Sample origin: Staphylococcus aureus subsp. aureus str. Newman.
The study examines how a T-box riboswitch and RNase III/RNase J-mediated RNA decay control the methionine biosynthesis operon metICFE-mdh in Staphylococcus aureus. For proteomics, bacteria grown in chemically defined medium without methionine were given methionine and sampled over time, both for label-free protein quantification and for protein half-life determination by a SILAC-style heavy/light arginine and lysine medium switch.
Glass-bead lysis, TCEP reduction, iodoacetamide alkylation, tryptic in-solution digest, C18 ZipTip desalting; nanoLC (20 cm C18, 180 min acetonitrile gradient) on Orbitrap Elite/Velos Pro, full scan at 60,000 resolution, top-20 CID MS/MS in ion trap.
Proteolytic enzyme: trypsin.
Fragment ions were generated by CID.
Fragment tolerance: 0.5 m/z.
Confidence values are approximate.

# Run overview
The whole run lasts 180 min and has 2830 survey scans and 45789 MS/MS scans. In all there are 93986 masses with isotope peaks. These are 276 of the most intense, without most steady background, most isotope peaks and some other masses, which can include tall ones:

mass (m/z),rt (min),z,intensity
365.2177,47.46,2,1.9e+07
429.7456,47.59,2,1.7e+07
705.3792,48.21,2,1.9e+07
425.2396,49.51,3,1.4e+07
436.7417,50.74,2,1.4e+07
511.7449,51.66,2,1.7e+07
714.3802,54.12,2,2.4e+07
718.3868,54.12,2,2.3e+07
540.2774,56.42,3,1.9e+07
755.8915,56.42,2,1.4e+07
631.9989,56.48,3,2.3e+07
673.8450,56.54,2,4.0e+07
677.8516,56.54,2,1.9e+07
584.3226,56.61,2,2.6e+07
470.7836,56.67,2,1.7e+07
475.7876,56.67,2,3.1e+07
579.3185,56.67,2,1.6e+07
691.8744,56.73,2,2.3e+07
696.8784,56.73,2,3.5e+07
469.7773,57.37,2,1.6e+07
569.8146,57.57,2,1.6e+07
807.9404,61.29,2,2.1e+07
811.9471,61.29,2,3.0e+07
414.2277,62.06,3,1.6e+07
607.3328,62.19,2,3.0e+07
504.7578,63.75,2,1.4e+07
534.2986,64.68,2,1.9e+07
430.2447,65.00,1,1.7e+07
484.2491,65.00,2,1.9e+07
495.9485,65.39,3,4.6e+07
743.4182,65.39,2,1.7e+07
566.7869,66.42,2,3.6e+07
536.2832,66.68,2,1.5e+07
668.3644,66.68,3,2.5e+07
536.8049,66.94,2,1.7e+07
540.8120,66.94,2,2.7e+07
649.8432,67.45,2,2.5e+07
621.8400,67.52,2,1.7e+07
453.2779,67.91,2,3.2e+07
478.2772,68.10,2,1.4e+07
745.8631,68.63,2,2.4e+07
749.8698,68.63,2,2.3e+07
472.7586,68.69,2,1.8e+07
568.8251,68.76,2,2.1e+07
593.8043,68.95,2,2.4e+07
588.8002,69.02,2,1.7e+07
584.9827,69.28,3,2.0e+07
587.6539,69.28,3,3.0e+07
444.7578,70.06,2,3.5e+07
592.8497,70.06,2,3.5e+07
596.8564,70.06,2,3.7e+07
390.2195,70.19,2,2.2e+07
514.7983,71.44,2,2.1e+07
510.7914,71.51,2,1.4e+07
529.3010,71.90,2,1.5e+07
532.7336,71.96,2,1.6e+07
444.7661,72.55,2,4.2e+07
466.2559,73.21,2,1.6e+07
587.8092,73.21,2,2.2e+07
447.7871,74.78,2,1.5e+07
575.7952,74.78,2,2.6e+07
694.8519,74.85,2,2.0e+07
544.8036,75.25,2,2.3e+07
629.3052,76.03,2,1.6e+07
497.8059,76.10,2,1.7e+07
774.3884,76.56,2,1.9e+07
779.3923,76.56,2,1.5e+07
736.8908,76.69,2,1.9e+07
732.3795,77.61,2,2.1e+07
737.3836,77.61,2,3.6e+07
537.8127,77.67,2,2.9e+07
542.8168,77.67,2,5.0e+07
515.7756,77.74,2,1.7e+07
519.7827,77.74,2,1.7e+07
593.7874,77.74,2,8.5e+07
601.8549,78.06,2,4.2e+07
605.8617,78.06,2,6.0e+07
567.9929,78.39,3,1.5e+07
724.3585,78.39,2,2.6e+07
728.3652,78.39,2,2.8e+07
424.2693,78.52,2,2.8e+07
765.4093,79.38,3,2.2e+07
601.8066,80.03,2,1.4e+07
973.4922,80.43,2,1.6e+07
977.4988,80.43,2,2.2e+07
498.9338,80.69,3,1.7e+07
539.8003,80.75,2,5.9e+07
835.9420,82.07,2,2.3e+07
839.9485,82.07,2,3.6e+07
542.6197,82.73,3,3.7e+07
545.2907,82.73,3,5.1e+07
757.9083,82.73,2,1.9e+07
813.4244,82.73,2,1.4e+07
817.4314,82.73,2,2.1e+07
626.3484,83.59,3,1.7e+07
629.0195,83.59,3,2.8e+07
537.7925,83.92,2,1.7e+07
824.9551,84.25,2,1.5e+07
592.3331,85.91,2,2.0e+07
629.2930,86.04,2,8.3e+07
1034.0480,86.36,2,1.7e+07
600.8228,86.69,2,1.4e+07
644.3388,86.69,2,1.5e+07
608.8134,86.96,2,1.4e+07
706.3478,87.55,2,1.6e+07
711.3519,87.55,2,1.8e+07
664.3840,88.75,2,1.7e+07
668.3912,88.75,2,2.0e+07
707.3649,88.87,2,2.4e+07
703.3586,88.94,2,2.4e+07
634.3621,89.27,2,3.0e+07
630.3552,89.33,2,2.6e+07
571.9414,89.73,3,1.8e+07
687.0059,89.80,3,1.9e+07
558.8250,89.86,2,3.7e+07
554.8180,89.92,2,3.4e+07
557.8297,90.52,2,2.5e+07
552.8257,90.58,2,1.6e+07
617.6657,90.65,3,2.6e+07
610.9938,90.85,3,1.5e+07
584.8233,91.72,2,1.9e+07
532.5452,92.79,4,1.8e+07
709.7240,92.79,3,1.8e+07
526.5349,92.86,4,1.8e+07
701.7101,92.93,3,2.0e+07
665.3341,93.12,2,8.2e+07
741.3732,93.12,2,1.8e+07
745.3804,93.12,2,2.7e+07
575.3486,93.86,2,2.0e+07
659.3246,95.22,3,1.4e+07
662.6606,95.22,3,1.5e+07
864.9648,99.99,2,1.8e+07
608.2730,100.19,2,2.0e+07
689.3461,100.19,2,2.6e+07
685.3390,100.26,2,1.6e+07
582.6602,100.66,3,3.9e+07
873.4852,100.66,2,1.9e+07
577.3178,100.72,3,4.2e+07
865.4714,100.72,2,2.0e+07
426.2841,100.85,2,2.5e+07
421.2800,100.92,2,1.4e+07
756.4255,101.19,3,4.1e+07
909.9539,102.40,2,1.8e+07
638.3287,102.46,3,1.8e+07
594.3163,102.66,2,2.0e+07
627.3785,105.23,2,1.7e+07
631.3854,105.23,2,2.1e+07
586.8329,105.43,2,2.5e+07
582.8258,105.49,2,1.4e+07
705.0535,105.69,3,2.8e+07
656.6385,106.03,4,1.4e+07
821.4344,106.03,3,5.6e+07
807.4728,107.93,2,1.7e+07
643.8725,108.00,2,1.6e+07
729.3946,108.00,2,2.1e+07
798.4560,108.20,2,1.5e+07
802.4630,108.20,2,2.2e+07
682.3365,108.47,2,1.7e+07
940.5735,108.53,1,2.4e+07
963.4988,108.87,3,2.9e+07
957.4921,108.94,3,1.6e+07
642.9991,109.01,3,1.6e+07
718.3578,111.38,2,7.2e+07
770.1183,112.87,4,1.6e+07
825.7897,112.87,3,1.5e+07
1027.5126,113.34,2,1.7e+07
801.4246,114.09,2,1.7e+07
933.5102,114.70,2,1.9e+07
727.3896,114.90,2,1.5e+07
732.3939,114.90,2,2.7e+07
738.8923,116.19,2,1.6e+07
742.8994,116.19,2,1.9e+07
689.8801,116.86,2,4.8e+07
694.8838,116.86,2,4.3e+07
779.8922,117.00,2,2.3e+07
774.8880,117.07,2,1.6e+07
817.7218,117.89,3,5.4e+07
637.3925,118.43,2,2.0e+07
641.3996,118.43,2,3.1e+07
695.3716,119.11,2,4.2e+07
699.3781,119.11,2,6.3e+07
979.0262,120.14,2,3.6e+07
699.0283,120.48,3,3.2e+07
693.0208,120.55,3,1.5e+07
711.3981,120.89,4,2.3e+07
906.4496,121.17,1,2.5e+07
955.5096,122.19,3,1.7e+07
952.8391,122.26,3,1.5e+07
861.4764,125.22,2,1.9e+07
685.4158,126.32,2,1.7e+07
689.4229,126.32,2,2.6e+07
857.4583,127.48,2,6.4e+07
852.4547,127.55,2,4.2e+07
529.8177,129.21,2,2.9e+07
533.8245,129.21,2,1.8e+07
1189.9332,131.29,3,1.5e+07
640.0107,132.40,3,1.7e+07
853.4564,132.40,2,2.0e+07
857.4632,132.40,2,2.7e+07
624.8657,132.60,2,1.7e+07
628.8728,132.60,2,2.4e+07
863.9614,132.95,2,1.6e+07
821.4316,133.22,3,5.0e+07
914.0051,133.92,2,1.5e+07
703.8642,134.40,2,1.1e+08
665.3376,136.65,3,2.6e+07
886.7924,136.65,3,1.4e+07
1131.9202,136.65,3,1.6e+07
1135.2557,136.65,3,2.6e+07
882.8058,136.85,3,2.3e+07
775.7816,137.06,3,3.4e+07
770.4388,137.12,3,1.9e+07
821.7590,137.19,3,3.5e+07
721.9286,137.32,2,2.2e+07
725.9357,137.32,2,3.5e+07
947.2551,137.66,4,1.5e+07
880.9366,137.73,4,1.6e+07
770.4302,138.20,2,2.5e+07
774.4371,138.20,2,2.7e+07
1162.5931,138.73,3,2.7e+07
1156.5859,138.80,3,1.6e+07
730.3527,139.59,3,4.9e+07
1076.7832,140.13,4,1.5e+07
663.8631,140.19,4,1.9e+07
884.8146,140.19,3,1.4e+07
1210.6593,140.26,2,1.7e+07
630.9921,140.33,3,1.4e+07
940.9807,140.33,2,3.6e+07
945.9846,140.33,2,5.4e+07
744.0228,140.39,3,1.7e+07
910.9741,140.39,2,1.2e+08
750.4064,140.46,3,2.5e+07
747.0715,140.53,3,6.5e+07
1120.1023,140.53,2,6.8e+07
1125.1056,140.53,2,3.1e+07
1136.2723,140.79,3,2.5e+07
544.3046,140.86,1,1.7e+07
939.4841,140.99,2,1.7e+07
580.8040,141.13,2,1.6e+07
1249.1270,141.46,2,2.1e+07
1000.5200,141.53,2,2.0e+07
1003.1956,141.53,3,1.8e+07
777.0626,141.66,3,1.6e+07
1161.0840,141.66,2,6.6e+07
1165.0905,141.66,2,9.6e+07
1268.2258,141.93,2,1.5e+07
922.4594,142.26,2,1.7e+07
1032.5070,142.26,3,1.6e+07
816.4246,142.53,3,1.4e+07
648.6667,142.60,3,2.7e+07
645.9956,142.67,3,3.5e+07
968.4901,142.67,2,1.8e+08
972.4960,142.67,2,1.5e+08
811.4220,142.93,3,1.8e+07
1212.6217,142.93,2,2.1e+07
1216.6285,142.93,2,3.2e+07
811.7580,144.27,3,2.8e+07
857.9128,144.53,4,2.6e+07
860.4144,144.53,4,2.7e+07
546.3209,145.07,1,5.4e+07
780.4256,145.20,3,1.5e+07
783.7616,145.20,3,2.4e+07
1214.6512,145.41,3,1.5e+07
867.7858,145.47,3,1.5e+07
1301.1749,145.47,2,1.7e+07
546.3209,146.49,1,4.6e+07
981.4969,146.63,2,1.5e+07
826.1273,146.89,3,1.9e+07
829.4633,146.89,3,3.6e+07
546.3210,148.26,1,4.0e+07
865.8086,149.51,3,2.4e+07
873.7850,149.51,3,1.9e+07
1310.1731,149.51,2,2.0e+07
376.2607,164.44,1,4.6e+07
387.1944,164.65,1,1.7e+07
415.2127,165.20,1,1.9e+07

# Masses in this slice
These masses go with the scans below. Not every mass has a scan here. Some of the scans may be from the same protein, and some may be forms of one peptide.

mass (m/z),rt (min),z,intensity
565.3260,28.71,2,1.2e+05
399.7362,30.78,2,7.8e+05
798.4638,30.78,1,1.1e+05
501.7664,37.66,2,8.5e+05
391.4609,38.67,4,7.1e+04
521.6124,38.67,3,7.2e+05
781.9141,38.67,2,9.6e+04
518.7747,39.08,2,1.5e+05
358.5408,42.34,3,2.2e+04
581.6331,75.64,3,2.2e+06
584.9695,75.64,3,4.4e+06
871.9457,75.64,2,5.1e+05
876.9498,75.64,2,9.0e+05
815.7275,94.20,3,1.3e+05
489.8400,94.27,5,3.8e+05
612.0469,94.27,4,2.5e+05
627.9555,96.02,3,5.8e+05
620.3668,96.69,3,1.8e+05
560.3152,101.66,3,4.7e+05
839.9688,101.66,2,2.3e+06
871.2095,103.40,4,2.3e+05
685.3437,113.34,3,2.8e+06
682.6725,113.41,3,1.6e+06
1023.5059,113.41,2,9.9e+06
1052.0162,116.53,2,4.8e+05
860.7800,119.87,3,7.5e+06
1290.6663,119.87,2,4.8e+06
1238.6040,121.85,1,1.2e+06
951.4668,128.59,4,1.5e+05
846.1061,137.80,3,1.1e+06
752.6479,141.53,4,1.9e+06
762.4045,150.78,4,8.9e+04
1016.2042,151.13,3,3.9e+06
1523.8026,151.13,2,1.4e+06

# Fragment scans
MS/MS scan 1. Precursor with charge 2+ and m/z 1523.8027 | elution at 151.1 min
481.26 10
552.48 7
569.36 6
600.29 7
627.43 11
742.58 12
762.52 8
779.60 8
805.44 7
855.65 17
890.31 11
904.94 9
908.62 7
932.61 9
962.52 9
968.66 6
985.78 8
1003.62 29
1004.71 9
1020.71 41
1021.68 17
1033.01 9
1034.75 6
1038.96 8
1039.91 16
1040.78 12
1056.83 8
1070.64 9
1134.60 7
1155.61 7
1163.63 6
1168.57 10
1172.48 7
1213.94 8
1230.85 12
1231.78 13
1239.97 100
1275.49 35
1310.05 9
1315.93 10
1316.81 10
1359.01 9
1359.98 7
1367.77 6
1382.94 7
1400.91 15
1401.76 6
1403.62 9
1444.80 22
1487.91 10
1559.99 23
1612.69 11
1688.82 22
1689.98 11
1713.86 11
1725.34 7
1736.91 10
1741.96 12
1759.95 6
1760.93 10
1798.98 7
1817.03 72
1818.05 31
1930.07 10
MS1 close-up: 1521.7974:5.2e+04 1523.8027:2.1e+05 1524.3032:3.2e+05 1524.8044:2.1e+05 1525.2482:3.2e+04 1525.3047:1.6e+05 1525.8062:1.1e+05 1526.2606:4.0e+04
Suggested sequence: LQANAAPIQLPIGAEDEFEAIIDLVEMK(+8.01) (0.99)
From: Elongation factor G (fusA, P68790)
Fragment ions: 481.26 b5-NH3, 552.48 b6-NH3, 569.36 b6, 627.43 y5, 742.58 y6, 762.52 b8-NH3, 779.60 b8, 855.65 y7, 968.66 y8, 1003.62 b10-NH3, 1004.71 b10-NH3 isotope, 1020.71 b10, 1021.68 b10 isotope, 1039.91 y9, 1040.78 y9 isotope, 1070.64 y19++, 1134.60 y20++, 1168.57 y10, 1213.94 b12-NH3, 1230.85 b12, 1239.97 y22++, 1275.49 y23++, 1315.93 y11, 1316.81 y11 isotope, 1359.01 b14, 1359.98 b14 isotope, 1367.77 y25++, 1403.62 y26++, 1444.80 y12, 1487.91 b15, 1559.99 y13, 1688.82 y14, 1689.98 y14 isotope, 1741.96 y15-H2O, 1759.95 y15, 1798.98 y16-H2O, 1817.03 y16, 1818.05 y16 isotope, 1930.07 y17

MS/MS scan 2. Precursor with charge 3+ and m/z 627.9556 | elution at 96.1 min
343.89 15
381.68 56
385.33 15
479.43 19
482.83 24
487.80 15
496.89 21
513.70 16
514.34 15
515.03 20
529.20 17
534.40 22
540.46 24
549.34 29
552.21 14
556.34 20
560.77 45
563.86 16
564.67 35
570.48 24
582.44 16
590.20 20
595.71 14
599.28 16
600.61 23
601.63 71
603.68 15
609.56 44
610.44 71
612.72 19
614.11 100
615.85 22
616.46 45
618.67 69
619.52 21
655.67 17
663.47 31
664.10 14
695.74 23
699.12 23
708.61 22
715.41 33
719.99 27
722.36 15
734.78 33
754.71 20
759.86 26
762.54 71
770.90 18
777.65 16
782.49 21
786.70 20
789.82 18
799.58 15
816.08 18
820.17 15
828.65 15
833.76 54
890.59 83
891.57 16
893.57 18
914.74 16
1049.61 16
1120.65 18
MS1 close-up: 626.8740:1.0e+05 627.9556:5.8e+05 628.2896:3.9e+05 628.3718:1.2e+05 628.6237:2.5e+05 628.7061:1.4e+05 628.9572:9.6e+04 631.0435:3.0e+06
Suggested sequence: EFNVEC(+57.02)NVGAPMVSYR(+10.01) (0.70)
From: Elongation factor G (fusA, P68790), if the peptide is right
Fragment ions: 496.89 b8++, 534.40 y4, 560.77 b10++, 609.56 b11++, 715.41 b13-H2O++, 762.54 y6, 833.76 y7, 890.59 y8, 891.57 y8 isotope, 893.57 b7, 1049.61 b9, 1120.65 b10

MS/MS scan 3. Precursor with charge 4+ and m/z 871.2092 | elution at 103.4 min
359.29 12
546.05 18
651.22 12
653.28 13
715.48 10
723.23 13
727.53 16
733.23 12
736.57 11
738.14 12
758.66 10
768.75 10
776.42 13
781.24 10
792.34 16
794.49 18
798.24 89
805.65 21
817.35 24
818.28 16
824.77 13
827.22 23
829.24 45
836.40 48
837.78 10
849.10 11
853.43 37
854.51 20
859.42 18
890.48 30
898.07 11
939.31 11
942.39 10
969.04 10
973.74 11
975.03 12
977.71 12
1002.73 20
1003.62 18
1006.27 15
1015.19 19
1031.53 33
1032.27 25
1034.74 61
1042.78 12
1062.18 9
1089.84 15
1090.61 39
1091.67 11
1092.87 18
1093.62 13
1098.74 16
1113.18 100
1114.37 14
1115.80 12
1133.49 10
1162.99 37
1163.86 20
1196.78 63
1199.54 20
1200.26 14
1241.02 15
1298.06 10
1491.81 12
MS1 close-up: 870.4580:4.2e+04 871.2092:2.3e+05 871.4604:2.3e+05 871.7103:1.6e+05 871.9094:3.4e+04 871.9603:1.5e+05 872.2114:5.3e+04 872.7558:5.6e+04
Suggested sequence: RGDVYLADLSPVQGSEQGGVRPVVIIQNDTGNK (0.90)
From: Endoribonuclease MazF (mazF, A6QIR4)
Fragment ions: 546.05 b10++, 736.57 b14++, 776.42 y7, 798.24 y23+++, 805.65 y15++, 890.48 b8, 898.07 y17++, 1002.73 y9, 1006.27 y19++ or b20-H2O++, 1015.19 b20++, 1034.74 y20++, 1090.61 b10, 1091.67 b10 isotope, 1098.74 y21++, 1196.78 y23++, 1241.02 b24++

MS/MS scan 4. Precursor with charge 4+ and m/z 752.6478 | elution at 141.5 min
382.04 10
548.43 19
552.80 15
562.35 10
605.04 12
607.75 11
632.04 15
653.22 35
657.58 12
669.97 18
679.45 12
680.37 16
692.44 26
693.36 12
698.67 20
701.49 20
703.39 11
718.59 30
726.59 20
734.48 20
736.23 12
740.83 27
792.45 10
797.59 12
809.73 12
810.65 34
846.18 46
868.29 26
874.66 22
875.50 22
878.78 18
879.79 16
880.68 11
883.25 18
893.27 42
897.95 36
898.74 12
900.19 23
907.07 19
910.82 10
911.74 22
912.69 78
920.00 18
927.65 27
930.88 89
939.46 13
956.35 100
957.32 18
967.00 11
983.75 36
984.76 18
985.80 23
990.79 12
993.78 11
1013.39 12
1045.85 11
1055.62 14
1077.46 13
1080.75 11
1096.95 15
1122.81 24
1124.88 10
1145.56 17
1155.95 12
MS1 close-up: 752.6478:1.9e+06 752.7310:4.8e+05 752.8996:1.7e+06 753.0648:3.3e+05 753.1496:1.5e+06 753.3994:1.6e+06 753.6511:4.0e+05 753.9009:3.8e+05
Suggested sequence: EYIPSVEAGLK(+8.01)DAMENGVLAGYPLIDVK(+8.01) (0.60)
From: Elongation factor G (fusA, P68790), if the peptide is right
Fragment ions: 692.44 y6, 693.36 y6 isotope, 878.78 b16++, 897.95 b17-H2O++ or y17-H2O++, 907.07 b17++ or y17++, 912.69 y8, 956.35 b18++, 983.75 y9, 984.76 y9 isotope, 1013.39 b19++, 1077.46 b21++, 1096.95 y10

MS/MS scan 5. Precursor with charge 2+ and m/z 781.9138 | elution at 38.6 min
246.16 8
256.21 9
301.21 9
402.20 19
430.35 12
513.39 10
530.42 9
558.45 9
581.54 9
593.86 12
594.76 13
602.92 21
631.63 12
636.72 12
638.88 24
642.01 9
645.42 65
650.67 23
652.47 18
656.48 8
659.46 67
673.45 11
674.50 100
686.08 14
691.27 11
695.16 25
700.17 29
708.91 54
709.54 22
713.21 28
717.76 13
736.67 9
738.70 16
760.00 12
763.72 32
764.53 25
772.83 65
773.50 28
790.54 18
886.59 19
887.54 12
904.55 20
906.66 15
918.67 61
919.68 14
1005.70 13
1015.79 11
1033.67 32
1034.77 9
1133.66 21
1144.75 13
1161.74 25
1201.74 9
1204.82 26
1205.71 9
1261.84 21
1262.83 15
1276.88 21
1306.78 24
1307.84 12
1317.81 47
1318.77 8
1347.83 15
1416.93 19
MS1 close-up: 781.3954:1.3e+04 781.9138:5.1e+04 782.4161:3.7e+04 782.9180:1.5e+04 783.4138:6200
Suggested sequence: SKADQDKMTQALVK (0.99)
From: Elongation factor G (fusA, P68790)
Fragment ions: 246.16 y2, 402.20 b4, 430.35 y4, 513.39 b5-NH3, 530.42 b5, 558.45 y5, 581.54 y10++, 602.92 b11++, 645.42 b6, 659.46 y6, 674.50 y12++, 708.91 b13++, 738.70 y13++, 772.83 p-H2O++, 790.54 y7, 886.59 b8-H2O, 904.55 b8, 918.67 y8, 919.68 y8 isotope, 1005.70 b9, 1033.67 y9, 1034.77 y9 isotope, 1133.66 b10, 1144.75 y10-NH3, 1161.74 y10, 1204.82 b11, 1205.71 b11 isotope, 1276.88 y11, 1317.81 b12, 1318.77 b12 isotope, 1347.83 y12, 1416.93 b13

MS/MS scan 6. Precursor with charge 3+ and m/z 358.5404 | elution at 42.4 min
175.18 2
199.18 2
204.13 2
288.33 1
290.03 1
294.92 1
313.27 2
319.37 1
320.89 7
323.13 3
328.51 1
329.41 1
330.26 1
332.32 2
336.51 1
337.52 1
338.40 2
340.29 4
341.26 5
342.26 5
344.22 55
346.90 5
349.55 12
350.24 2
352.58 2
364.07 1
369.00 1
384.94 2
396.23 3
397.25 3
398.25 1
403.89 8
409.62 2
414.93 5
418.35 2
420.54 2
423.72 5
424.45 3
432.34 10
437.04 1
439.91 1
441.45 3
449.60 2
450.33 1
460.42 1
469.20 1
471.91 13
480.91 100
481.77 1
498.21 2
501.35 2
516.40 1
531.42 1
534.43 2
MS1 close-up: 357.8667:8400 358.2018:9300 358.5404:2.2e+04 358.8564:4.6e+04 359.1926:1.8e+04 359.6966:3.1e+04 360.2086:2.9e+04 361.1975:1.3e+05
Suggested sequence: IPTHVEIEK(+8.01) (0.70)
From: Endoribonuclease MazF (mazF, A6QIR4), if the peptide is right
Fragment ions: 313.27 y5++, 397.25 y3, 398.25 y3 isotope, 432.34 y7++, 471.91 y8-H2O++, 480.91 y8++

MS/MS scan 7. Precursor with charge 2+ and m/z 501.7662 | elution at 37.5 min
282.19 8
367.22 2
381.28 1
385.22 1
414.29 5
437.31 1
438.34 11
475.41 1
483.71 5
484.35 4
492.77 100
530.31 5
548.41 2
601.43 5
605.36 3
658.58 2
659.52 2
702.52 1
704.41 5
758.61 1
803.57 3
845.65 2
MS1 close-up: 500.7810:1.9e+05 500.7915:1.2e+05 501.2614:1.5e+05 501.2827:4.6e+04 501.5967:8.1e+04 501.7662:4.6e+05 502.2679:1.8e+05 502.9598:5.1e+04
Suggested sequence: QATTYGVPR(+10.01) (0.99)
From: Elongation factor G (fusA, P68790)
Fragment ions: 282.19 y2, 381.28 y3, 438.34 y4, 492.77 p-H2O++, 548.41 b5-NH3, 601.43 y5, 605.36 b6-NH3, 704.41 b7-NH3, 803.57 y7

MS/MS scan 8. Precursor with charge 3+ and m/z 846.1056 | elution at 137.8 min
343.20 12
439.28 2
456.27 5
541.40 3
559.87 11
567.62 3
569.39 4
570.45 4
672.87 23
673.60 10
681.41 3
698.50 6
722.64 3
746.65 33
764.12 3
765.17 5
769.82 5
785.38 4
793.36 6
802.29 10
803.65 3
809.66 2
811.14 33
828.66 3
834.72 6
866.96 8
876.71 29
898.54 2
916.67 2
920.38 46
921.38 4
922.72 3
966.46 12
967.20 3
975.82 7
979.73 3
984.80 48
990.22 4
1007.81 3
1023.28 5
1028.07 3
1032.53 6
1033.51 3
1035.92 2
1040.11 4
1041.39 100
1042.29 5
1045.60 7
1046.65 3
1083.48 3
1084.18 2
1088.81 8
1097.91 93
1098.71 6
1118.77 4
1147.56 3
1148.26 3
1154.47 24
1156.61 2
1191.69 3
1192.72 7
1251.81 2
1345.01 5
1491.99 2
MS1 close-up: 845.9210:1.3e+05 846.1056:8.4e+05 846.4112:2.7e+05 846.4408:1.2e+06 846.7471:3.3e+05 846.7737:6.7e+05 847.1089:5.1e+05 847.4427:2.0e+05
Suggested sequence: NDIILESMEFPEPVIHLSVEPK (0.99)
From: Elongation factor G (fusA, P68790)
Fragment ions: 343.20 b3, 439.28 b4-NH3, 456.27 b4, 559.87 y10++, 569.39 b5, 672.87 y12++, 681.41 b6-NH3, 698.50 b6, 746.65 y13++, 785.38 b7, 802.29 y14-H2O++ or y21-H2O+++, 809.66 y7, 811.14 y14++, 876.71 y15++, 898.54 b8-H2O, 916.67 b8, 920.38 y16++, 922.72 y8, 984.80 y17++, 1041.39 y18++, 1045.60 b9, 1046.65 b9 isotope, 1097.91 y19++, 1118.77 y10, 1154.47 y20++, 1192.72 b10, 1345.01 y12, 1491.99 y13

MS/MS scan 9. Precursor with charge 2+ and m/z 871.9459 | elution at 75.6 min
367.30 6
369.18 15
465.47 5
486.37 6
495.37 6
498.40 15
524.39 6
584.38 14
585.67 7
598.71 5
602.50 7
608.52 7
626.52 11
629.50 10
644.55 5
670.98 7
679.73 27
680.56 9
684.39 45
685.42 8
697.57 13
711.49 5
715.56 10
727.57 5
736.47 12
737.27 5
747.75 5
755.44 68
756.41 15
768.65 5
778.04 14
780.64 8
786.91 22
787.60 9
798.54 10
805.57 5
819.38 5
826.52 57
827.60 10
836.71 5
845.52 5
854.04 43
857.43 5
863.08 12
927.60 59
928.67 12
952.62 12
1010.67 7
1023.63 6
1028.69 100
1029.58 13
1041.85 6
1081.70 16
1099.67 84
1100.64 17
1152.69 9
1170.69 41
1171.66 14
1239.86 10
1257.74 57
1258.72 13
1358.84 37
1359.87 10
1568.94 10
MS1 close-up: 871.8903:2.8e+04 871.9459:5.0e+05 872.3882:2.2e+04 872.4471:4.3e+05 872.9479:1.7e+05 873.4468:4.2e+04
Suggested sequence: GITITSAATTAAWEGHR (0.99)
From: Elongation factor G (fusA, P68790)
Fragment ions: 367.30 b4-H2O, 369.18 y3, 486.37 b5, 498.40 y4, 626.52 b7-H2O, 629.50 y12++, 644.55 b7, 670.98 y13-H2O++, 684.39 y5, 685.42 y5 isotope, 697.57 b8-H2O, 715.56 b8, 727.57 y14-H2O++, 736.47 y14++, 755.44 y6, 756.41 y6 isotope, 778.04 y15-H2O++, 786.91 y15++, 798.54 b9-H2O, 826.52 y7, 827.60 y7 isotope, 863.08 p-H2O++, 927.60 y8, 928.67 y8 isotope, 1010.67 y9-H2O, 1028.69 y9, 1029.58 y9 isotope, 1081.70 y10-H2O, 1099.67 y10, 1100.64 y10 isotope, 1152.69 y11-H2O, 1170.69 y11, 1171.66 y11 isotope, 1257.74 y12, 1258.72 y12 isotope, 1358.84 y13, 1359.87 y13 isotope, 1568.94 b16

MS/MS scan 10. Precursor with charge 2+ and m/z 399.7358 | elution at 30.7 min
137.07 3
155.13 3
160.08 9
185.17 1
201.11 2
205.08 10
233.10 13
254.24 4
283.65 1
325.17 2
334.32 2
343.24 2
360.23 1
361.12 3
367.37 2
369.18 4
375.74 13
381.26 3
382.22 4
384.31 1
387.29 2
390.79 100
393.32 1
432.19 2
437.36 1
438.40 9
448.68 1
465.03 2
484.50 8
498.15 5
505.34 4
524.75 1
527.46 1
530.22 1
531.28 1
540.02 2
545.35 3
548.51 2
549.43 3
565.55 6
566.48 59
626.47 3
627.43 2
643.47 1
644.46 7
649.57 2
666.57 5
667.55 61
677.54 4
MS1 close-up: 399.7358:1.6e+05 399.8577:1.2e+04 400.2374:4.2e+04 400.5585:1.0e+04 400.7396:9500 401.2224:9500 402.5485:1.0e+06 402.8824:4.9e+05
Suggested sequence: MTQALVK(+8.01) (0.99)
From: Elongation factor G (fusA, P68790)
Fragment ions: 155.13 y1, 205.08 a2, 233.10 b2, 254.24 y2, 334.32 y6++, 361.12 b3, 367.37 y3, 390.79 p-H2O++, 438.40 y4, 545.35 b5, 549.43 y5-NH3, 566.48 y5, 626.47 b6-H2O, 644.46 b6, 649.57 y6-H2O, 667.55 y6

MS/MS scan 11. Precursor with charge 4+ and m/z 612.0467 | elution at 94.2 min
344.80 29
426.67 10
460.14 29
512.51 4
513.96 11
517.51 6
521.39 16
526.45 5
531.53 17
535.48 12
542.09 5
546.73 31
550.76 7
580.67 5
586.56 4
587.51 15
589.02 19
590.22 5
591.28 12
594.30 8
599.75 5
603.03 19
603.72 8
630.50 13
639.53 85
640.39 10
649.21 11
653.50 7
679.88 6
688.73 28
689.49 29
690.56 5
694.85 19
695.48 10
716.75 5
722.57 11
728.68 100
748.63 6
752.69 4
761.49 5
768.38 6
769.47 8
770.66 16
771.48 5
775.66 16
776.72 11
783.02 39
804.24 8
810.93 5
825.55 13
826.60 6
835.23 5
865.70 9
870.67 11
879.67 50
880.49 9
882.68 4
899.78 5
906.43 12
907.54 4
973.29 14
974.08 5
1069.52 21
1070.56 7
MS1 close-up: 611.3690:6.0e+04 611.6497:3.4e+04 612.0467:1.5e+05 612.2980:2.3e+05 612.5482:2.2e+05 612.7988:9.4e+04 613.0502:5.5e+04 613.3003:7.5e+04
Suggested sequence: VYTHFEEYVTDHVHPMTALR (0.99)
From: Citrate synthase (citZ, A0A0H3K8Z0)
Fragment ions: 344.80 y6++, 460.14 y4, 531.53 y9++, 535.48 b8++, 589.02 y10++, 591.28 y5, 639.53 y11++, 649.21 y16+++, 694.85 y17+++, 728.68 y18+++, 770.66 y13++, 783.02 y19+++, 810.93 b13++, 825.55 y7, 826.60 y7 isotope, 835.23 y14++, 870.67 b14-H2O++, 879.67 b14++, 906.43 b7, 973.29 y16++, 1069.52 b8, 1070.56 b8 isotope

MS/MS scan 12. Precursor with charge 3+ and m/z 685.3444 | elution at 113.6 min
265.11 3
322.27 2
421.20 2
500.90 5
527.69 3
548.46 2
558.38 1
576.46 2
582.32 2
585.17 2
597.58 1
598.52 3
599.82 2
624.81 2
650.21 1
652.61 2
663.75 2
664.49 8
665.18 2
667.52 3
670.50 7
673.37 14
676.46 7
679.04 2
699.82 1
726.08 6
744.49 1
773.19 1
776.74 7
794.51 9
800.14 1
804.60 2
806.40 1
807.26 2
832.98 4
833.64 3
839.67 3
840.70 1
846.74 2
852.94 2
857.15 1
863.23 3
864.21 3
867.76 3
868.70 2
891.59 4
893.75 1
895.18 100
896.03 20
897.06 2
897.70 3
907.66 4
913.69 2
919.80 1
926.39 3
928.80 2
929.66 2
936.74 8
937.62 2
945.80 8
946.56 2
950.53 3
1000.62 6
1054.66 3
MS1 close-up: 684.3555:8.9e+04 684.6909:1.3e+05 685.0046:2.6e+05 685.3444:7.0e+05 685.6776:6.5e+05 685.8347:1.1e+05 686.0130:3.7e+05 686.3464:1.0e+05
Suggested sequence: QATTNVEFYPVLC(+57.02)GTAFK(+8.01) (0.55)
From: Elongation factor G (fusA, P68790), if the peptide is right
Fragment ions: 500.90 y9++, 673.37 y6-H2O or b12-H2O++, 804.60 y7, 891.59 b8, 950.53 b17++, 1000.62 y9, 1054.66 b9

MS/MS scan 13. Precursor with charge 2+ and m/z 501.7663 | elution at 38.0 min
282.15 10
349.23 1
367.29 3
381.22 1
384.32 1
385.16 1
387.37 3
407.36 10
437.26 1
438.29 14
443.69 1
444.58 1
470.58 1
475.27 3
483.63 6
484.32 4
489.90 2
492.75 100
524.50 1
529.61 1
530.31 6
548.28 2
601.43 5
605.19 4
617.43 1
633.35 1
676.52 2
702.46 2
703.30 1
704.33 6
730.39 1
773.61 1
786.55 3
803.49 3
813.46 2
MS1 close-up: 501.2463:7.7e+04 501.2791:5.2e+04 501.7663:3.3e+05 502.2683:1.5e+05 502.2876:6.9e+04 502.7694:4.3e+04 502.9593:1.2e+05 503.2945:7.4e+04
Same precursor as scan 7. Recurring here: that scan's y2, y4, y5 and y7.
Suggested sequence: QATTYGVPR(+10.01) (0.99)
From: Elongation factor G (fusA, P68790)
Fragment ions: 282.15 y2, 438.29 y4, 492.75 p-H2O++, 548.28 b5-NH3, 601.43 y5, 605.19 b6-NH3, 704.33 b7-NH3, 786.55 y7-NH3, 803.49 y7

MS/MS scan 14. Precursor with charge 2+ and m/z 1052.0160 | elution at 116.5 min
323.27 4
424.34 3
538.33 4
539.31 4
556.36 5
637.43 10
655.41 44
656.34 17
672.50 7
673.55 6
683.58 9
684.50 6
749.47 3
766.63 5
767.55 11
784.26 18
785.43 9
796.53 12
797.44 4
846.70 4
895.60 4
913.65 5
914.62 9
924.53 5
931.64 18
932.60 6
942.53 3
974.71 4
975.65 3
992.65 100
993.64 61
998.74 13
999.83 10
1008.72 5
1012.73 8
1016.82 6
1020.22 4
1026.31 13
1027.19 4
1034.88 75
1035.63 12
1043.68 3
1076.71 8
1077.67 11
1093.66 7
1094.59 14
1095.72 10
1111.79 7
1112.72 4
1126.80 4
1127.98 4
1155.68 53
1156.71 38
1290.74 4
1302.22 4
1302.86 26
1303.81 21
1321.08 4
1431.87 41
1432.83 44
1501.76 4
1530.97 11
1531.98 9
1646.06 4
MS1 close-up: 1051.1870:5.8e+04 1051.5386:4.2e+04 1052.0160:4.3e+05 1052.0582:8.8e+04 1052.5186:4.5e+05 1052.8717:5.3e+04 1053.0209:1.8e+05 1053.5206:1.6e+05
Suggested sequence: (+57.02)-QATTNVEFYPVLC(+57.02)GTAFK (0.30)
From: Elongation factor G (fusA, P68790), if the peptide is right
Fragment ions: 556.36 b5-NH3, 655.41 b6-NH3, 656.34 b6-NH3 isotope, 672.50 b6, 683.58 y6, 796.53 y7, 797.44 y7 isotope, 895.60 y8, 931.64 b8-NH3, 932.60 b8-NH3 isotope, 974.71 y9-H2O, 992.65 y9, 993.64 y9 isotope, 1093.66 b9-H2O, 1094.59 b9-NH3, 1095.72 b9-NH3 isotope, 1111.79 b9, 1112.72 b9 isotope, 1155.68 y10, 1156.71 y10 isotope, 1290.74 b11-NH3, 1302.86 y11, 1303.81 y11 isotope, 1431.87 y12, 1432.83 y12 isotope, 1530.97 y13, 1531.98 y13 isotope

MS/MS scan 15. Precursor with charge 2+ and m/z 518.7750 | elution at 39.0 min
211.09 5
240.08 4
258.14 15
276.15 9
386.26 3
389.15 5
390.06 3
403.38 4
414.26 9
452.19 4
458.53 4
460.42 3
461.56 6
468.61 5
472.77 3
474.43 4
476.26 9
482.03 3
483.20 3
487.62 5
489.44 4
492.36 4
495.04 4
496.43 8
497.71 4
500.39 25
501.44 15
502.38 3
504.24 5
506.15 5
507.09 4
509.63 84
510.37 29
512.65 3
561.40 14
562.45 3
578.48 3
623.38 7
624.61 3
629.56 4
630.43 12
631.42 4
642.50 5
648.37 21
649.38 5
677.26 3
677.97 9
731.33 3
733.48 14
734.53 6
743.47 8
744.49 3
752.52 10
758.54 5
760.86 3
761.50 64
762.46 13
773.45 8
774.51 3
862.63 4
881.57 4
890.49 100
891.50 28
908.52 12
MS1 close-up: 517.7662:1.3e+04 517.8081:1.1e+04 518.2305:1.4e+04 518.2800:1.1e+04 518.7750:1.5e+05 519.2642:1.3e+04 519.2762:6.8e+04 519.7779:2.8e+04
Suggested sequence: (+57.02)-AREFSLEK (0.70)
From: Elongation factor G (fusA, P68790), if the peptide is right
Fragment ions: 258.14 y2-H2O, 276.15 y2, 386.26 a3, 414.26 b3, 476.26 y4, 509.63 p-H2O++, 561.40 b4, 562.45 b4 isotope, 623.38 y5, 630.43 b5-H2O, 648.37 b5, 649.38 b5 isotope, 733.48 a6, 743.47 b6-H2O, 752.52 y6, 761.50 b6, 762.46 b6 isotope, 890.49 b7, 908.52 y7

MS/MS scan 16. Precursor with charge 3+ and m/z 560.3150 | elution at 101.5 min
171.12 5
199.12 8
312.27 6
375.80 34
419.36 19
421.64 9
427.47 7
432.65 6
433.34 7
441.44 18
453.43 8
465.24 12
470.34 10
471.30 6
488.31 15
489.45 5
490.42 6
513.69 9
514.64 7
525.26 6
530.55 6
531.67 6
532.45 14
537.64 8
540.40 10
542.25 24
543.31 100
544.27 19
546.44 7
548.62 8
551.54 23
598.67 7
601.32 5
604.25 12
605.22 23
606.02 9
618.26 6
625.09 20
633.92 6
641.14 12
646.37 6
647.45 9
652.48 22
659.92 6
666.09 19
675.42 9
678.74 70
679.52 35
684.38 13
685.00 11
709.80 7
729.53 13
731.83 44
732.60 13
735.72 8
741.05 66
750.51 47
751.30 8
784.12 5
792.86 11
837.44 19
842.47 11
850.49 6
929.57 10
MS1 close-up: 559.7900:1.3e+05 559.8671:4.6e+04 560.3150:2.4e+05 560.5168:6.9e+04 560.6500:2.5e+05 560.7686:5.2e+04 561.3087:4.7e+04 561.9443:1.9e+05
Suggested sequence: VVITGMGALSPIGNDVK(+8.01) (0.99)
From: 3-oxoacyl-[acyl-carrier-protein] synthase 2 (fabF, Q99VA6)
Fragment ions: 171.12 a2, 199.12 b2, 312.27 b3, 375.80 y7++, 419.36 y8++, 465.24 b10++ or y4-H2O, 470.34 b5, 540.40 y5, 601.32 b6, 605.22 y12++, 625.09 y13-H2O++, 633.92 y13++, 684.38 y14++, 729.53 b8, 741.05 y15++, 750.51 y7, 837.44 y8, 842.47 b9, 929.57 b10

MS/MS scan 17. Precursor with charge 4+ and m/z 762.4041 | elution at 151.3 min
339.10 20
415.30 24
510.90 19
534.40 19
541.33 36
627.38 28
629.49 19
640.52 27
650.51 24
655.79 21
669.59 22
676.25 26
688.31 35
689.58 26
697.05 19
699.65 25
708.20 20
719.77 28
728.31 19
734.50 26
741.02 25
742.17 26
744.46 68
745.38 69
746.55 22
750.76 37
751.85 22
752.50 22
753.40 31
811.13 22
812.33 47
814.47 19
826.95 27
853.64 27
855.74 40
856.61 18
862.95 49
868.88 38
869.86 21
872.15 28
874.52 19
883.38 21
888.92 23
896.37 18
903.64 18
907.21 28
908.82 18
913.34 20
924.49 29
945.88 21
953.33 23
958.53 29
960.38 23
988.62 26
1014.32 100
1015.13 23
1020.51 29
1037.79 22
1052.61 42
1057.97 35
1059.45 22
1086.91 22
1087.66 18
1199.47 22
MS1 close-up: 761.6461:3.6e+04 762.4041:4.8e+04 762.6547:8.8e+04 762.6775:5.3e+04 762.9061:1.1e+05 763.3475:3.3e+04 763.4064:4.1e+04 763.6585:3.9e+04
The same neutral mass as scan 1, in a different charge state and at about the same time. Shared peaks include scan 1's b10, y5 and y6.
Suggested sequence: LQANAAPIQLPIGAEDEFEAIIDLVEMK(+8.01) (0.80)
From: Elongation factor G (fusA, P68790), if the peptide is right
Fragment ions: 415.30 y3, 627.38 y5, 742.17 y6, 744.46 b15++, 908.82 y16++, 1014.32 y18++, 1020.51 b10

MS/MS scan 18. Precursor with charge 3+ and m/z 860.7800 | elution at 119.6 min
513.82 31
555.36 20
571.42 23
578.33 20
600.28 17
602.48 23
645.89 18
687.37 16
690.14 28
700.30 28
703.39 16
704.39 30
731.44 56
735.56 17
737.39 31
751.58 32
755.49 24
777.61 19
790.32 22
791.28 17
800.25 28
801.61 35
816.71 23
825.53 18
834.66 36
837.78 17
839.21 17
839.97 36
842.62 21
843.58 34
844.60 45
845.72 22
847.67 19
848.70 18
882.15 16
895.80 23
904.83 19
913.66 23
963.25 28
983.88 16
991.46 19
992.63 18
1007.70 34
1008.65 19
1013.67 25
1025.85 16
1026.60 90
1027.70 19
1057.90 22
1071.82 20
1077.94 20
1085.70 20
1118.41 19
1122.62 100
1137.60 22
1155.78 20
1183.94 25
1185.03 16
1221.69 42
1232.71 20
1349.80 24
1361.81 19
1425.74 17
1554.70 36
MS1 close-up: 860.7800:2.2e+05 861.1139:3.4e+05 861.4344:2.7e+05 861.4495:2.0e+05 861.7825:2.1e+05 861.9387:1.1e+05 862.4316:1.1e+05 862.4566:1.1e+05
Suggested sequence: VLDGAVTVLDAQSGVEPQTETVWR(+10.01) (0.90)
From: Elongation factor G (fusA, P68790)
Fragment ions: 513.82 y8++, 555.36 b6, 571.42 y4, 578.33 y9++, 700.30 y5 or y12++, 737.39 b8-H2O, 755.49 b8, 801.61 y6, 913.66 y16++, 963.25 y17++, 1013.67 y18++, 1026.60 y8, 1027.70 y8 isotope, 1137.60 y9-H2O, 1155.78 y9, 1425.74 b15, 1554.70 b16

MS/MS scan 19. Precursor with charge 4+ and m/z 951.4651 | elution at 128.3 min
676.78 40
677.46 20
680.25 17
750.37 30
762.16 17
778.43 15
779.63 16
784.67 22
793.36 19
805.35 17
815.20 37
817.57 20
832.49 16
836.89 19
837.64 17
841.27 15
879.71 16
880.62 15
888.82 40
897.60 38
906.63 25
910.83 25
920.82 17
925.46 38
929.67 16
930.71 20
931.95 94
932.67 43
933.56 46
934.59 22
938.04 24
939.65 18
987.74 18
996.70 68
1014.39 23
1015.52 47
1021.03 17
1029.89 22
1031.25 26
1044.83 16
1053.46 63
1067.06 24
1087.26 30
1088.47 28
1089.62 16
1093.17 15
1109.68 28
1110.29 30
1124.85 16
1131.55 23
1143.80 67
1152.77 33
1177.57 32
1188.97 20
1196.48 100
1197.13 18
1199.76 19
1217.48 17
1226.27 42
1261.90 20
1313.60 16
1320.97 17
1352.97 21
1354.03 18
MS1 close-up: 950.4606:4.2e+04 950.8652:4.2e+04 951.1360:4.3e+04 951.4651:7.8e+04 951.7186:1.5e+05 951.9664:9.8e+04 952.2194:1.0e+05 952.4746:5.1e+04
Suggested sequence: DTGTGDTLC(+57.02)GEK(+8.01)NDIILESM(+15.99)EFPEPVIHLSVEPK(+8.01) (0.90)
From: Elongation factor G (fusA, P68790)
Fragment ions: 680.25 y6, 793.36 b15++, 815.20 y14++, 817.57 y7, 906.63 b17++, 930.71 y8, 931.95 y16++, 996.70 y17++, 1014.39 b19++, 1053.46 y18++, 1109.68 y19++ or y10-NH3, 1143.80 y30+++ or b21-H2O++, 1152.77 b21++, 1177.57 y31+++, 1196.48 y32+++, 1226.27 b22++

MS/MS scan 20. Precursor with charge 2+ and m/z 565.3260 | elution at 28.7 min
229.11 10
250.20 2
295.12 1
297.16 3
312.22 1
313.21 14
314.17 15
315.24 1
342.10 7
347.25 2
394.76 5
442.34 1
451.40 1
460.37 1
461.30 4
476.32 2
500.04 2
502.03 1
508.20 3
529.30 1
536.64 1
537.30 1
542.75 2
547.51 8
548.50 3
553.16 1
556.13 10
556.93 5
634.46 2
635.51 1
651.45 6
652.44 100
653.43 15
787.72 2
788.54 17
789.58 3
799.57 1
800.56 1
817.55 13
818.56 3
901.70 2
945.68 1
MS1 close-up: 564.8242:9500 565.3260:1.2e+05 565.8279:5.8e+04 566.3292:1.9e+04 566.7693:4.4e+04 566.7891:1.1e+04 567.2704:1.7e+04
Suggested sequence: GGNLK(+8.01)PLEQR(+10.01) (0.99)
From: Glutamyl endopeptidase (sspA, P0C1U8)
Fragment ions: 229.11 b3, 313.21 y2, 314.17 a4, 342.10 b4, 394.76 y6++, 461.30 b5-NH3, 556.13 p-H2O++, 634.46 y5-H2O, 652.44 y5, 653.43 y5 isotope, 788.54 y6, 817.55 b8, 818.56 b8 isotope

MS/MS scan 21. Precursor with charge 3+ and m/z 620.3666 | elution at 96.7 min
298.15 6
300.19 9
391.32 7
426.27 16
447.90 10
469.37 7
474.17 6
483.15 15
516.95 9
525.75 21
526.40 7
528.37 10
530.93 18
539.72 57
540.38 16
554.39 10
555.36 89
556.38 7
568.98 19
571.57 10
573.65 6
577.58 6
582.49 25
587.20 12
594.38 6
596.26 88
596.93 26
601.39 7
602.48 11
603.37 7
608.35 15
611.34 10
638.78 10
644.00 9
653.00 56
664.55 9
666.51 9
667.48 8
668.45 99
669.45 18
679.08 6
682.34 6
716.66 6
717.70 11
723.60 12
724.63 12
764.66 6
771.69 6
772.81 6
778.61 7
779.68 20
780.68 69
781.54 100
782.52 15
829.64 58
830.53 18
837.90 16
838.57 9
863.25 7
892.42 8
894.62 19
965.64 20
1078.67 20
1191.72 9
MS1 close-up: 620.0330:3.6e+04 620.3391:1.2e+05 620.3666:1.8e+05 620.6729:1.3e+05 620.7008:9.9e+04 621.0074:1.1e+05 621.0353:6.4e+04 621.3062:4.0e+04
Suggested sequence: YK(+8.01)LDK(+8.01)DSVILLEQIR(+10.01) (0.99)
From: Endoribonuclease MazF (mazF, A6QIR4)
Fragment ions: 298.15 y2, 300.19 b2, 391.32 y6++, 426.27 y3, 447.90 y7++, 483.15 y12+++ or b8++, 528.37 b4, 530.93 b9-H2O++, 539.72 b9++, 555.36 y4, 556.38 y4 isotope, 596.26 b10++, 644.00 b11-H2O++, 653.00 b11++, 664.55 b5, 666.51 y11++, 668.45 y5, 669.45 y5 isotope, 717.70 b12++, 771.69 y13-H2O++, 780.68 y13++, 781.54 y6, 782.52 y6 isotope, 837.90 b14++, 894.62 y7, 965.64 b8, 1078.67 b9, 1191.72 b10

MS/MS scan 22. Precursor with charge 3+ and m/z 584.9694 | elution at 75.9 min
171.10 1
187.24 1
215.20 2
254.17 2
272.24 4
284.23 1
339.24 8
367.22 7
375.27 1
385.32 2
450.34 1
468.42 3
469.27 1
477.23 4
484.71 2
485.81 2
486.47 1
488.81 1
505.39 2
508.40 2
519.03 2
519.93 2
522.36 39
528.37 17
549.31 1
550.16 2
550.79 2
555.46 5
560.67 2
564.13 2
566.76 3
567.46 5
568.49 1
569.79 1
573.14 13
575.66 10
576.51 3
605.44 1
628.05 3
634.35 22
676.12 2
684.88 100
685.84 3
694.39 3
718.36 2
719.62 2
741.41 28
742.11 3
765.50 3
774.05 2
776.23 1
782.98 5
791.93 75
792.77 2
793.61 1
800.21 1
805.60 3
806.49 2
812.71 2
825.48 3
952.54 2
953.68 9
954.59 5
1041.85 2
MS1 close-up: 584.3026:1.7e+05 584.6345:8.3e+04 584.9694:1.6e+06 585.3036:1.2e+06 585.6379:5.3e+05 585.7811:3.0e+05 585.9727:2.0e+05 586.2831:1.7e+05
Compared with scan 9, this peptide measures about 10.01 Da heavier. Shifted by that mass, divided by the ion's charge: scan 9's y5 to 694.39, y6 to 765.50, y12++ to 634.35, y14++ to 741.41, y15++ to 791.93.
Suggested sequence: GITITSAATTAAWEGHR(+10.01) (0.99)
From: Elongation factor G (fusA, P68790)
Fragment ions: 254.17 b3-H2O, 272.24 b3, 367.22 b4-H2O, 385.32 b4, 468.42 b5-H2O, 528.37 y15+++, 573.14 b6, 634.35 y12++, 684.88 y13++, 694.39 y5, 741.41 y14++, 765.50 y6, 782.98 y15-H2O++, 791.93 y15++

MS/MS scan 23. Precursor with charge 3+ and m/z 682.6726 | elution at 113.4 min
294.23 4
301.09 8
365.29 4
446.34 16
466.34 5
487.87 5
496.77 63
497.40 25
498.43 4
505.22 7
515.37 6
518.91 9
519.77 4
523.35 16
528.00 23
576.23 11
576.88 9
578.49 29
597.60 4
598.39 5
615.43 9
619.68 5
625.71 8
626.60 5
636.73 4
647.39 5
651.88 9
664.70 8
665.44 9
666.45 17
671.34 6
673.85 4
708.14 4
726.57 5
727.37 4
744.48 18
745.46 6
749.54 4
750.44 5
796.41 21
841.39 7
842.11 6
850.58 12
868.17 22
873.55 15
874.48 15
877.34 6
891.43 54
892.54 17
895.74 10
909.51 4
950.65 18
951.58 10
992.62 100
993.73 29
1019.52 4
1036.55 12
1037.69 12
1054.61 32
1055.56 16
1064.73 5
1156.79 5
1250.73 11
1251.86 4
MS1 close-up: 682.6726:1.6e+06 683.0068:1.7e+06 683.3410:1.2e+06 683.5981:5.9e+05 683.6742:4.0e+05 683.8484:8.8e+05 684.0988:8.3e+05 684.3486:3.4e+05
Suggested sequence: QATTNVEFYPVLC(+57.02)GTAFK (0.99)
From: Elongation factor G (fusA, P68790)
Fragment ions: 294.23 y2, 301.09 b3, 365.29 y3, 446.34 b8++, 466.34 y4, 487.87 y9-H2O++, 496.77 y9++, 518.91 b9-H2O++, 523.35 y5, 528.00 b9++, 576.23 b10++, 578.49 y10++, 598.39 b6-NH3, 615.43 b6, 651.88 y11++, 665.44 y6-H2O, 666.45 y6-NH3, 744.48 b7, 745.46 b7 isotope, 796.41 y7, 841.39 b15++, 868.17 b16-H2O++, 873.55 y15++ or b8-H2O, 891.43 b8, 892.54 b8 isotope, 950.65 b17++ or y17-H2O++, 992.62 y9, 993.73 y9 isotope, 1036.55 b9-H2O, 1054.61 b9, 1055.56 b9 isotope, 1250.73 b11, 1251.86 b11 isotope

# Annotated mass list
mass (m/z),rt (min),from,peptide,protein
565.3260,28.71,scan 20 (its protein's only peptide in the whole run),GGNLK(+8.01)PLEQR(+10.01),sspA (rests on one peptide)
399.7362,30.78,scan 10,MTQALVK(+8.01),fusA
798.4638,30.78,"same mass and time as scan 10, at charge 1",MTQALVK(+8.01),fusA
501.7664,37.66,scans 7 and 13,QATTYGVPR(+10.01),fusA
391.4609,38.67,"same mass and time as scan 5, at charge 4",SKADQDKMTQALVK,fusA
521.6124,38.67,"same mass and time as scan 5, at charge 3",SKADQDKMTQALVK,fusA
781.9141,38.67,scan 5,SKADQDKMTQALVK,fusA
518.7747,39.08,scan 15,(+57.02)-AREFSLEK (uncertain),"fusA, if the peptide is right"
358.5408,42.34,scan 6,IPTHVEIEK(+8.01) (uncertain),"mazF, if the peptide is right"
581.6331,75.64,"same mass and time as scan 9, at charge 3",GITITSAATTAAWEGHR,fusA
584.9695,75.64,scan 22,GITITSAATTAAWEGHR(+10.01),fusA
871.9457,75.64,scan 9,GITITSAATTAAWEGHR,fusA
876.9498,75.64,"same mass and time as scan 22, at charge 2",GITITSAATTAAWEGHR(+10.01),fusA
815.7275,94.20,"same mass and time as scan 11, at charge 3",VYTHFEEYVTDHVHPMTALR,citZ
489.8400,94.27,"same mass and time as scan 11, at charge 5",VYTHFEEYVTDHVHPMTALR,citZ
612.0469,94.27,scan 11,VYTHFEEYVTDHVHPMTALR,citZ
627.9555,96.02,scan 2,EFNVEC(+57.02)NVGAPMVSYR(+10.01) (uncertain),"fusA, if the peptide is right"
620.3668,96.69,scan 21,YK(+8.01)LDK(+8.01)DSVILLEQIR(+10.01),mazF
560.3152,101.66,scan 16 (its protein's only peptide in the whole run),VVITGMGALSPIGNDVK(+8.01),fabF (rests on one peptide)
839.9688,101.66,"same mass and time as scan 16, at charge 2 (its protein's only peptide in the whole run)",VVITGMGALSPIGNDVK(+8.01),fabF (rests on one peptide)
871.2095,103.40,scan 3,RGDVYLADLSPVQGSEQGGVRPVVIIQNDTGNK,mazF
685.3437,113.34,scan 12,QATTNVEFYPVLC(+57.02)GTAFK(+8.01) (uncertain),"fusA, if the peptide is right"
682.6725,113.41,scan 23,QATTNVEFYPVLC(+57.02)GTAFK,fusA
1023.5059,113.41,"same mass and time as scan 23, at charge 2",QATTNVEFYPVLC(+57.02)GTAFK,fusA
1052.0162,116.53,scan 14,(+57.02)-QATTNVEFYPVLC(+57.02)GTAFK (only a guess),"fusA, if the peptide is right"
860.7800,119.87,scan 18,VLDGAVTVLDAQSGVEPQTETVWR(+10.01),fusA
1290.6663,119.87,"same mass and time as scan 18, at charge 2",VLDGAVTVLDAQSGVEPQTETVWR(+10.01),fusA
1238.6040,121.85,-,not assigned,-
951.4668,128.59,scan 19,DTGTGDTLC(+57.02)GEK(+8.01)NDIILESM(+15.99)EFPEPVIHLSVEPK(+8.01),fusA
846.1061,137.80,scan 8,NDIILESMEFPEPVIHLSVEPK,fusA
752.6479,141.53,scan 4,EYIPSVEAGLK(+8.01)DAMENGVLAGYPLIDVK(+8.01) (uncertain),"fusA, if the peptide is right"
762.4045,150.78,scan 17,LQANAAPIQLPIGAEDEFEAIIDLVEMK(+8.01) (uncertain),"fusA, if the peptide is right"
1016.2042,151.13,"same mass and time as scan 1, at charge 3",LQANAAPIQLPIGAEDEFEAIIDLVEMK(+8.01),fusA
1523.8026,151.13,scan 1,LQANAAPIQLPIGAEDEFEAIIDLVEMK(+8.01),fusA

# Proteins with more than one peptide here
- Scans 1, 5, 7, 8, 9, 10, 13, 18, 19, 22 and 23: 9 peptides of Elongation factor G (fusA, P68790). These scans cover residues 60-76, 98-130, 155-182, 246-263 and 382-429 of its 693 residues. Scans 2, 4, 12, 14, 15 and 17 may belong here too.
- Scans 3 and 21: 2 peptides of Endoribonuclease MazF (mazF, A6QIR4). These scans cover residues 4-36 and 66-80 of its 120 residues. Scan 6 may belong here too.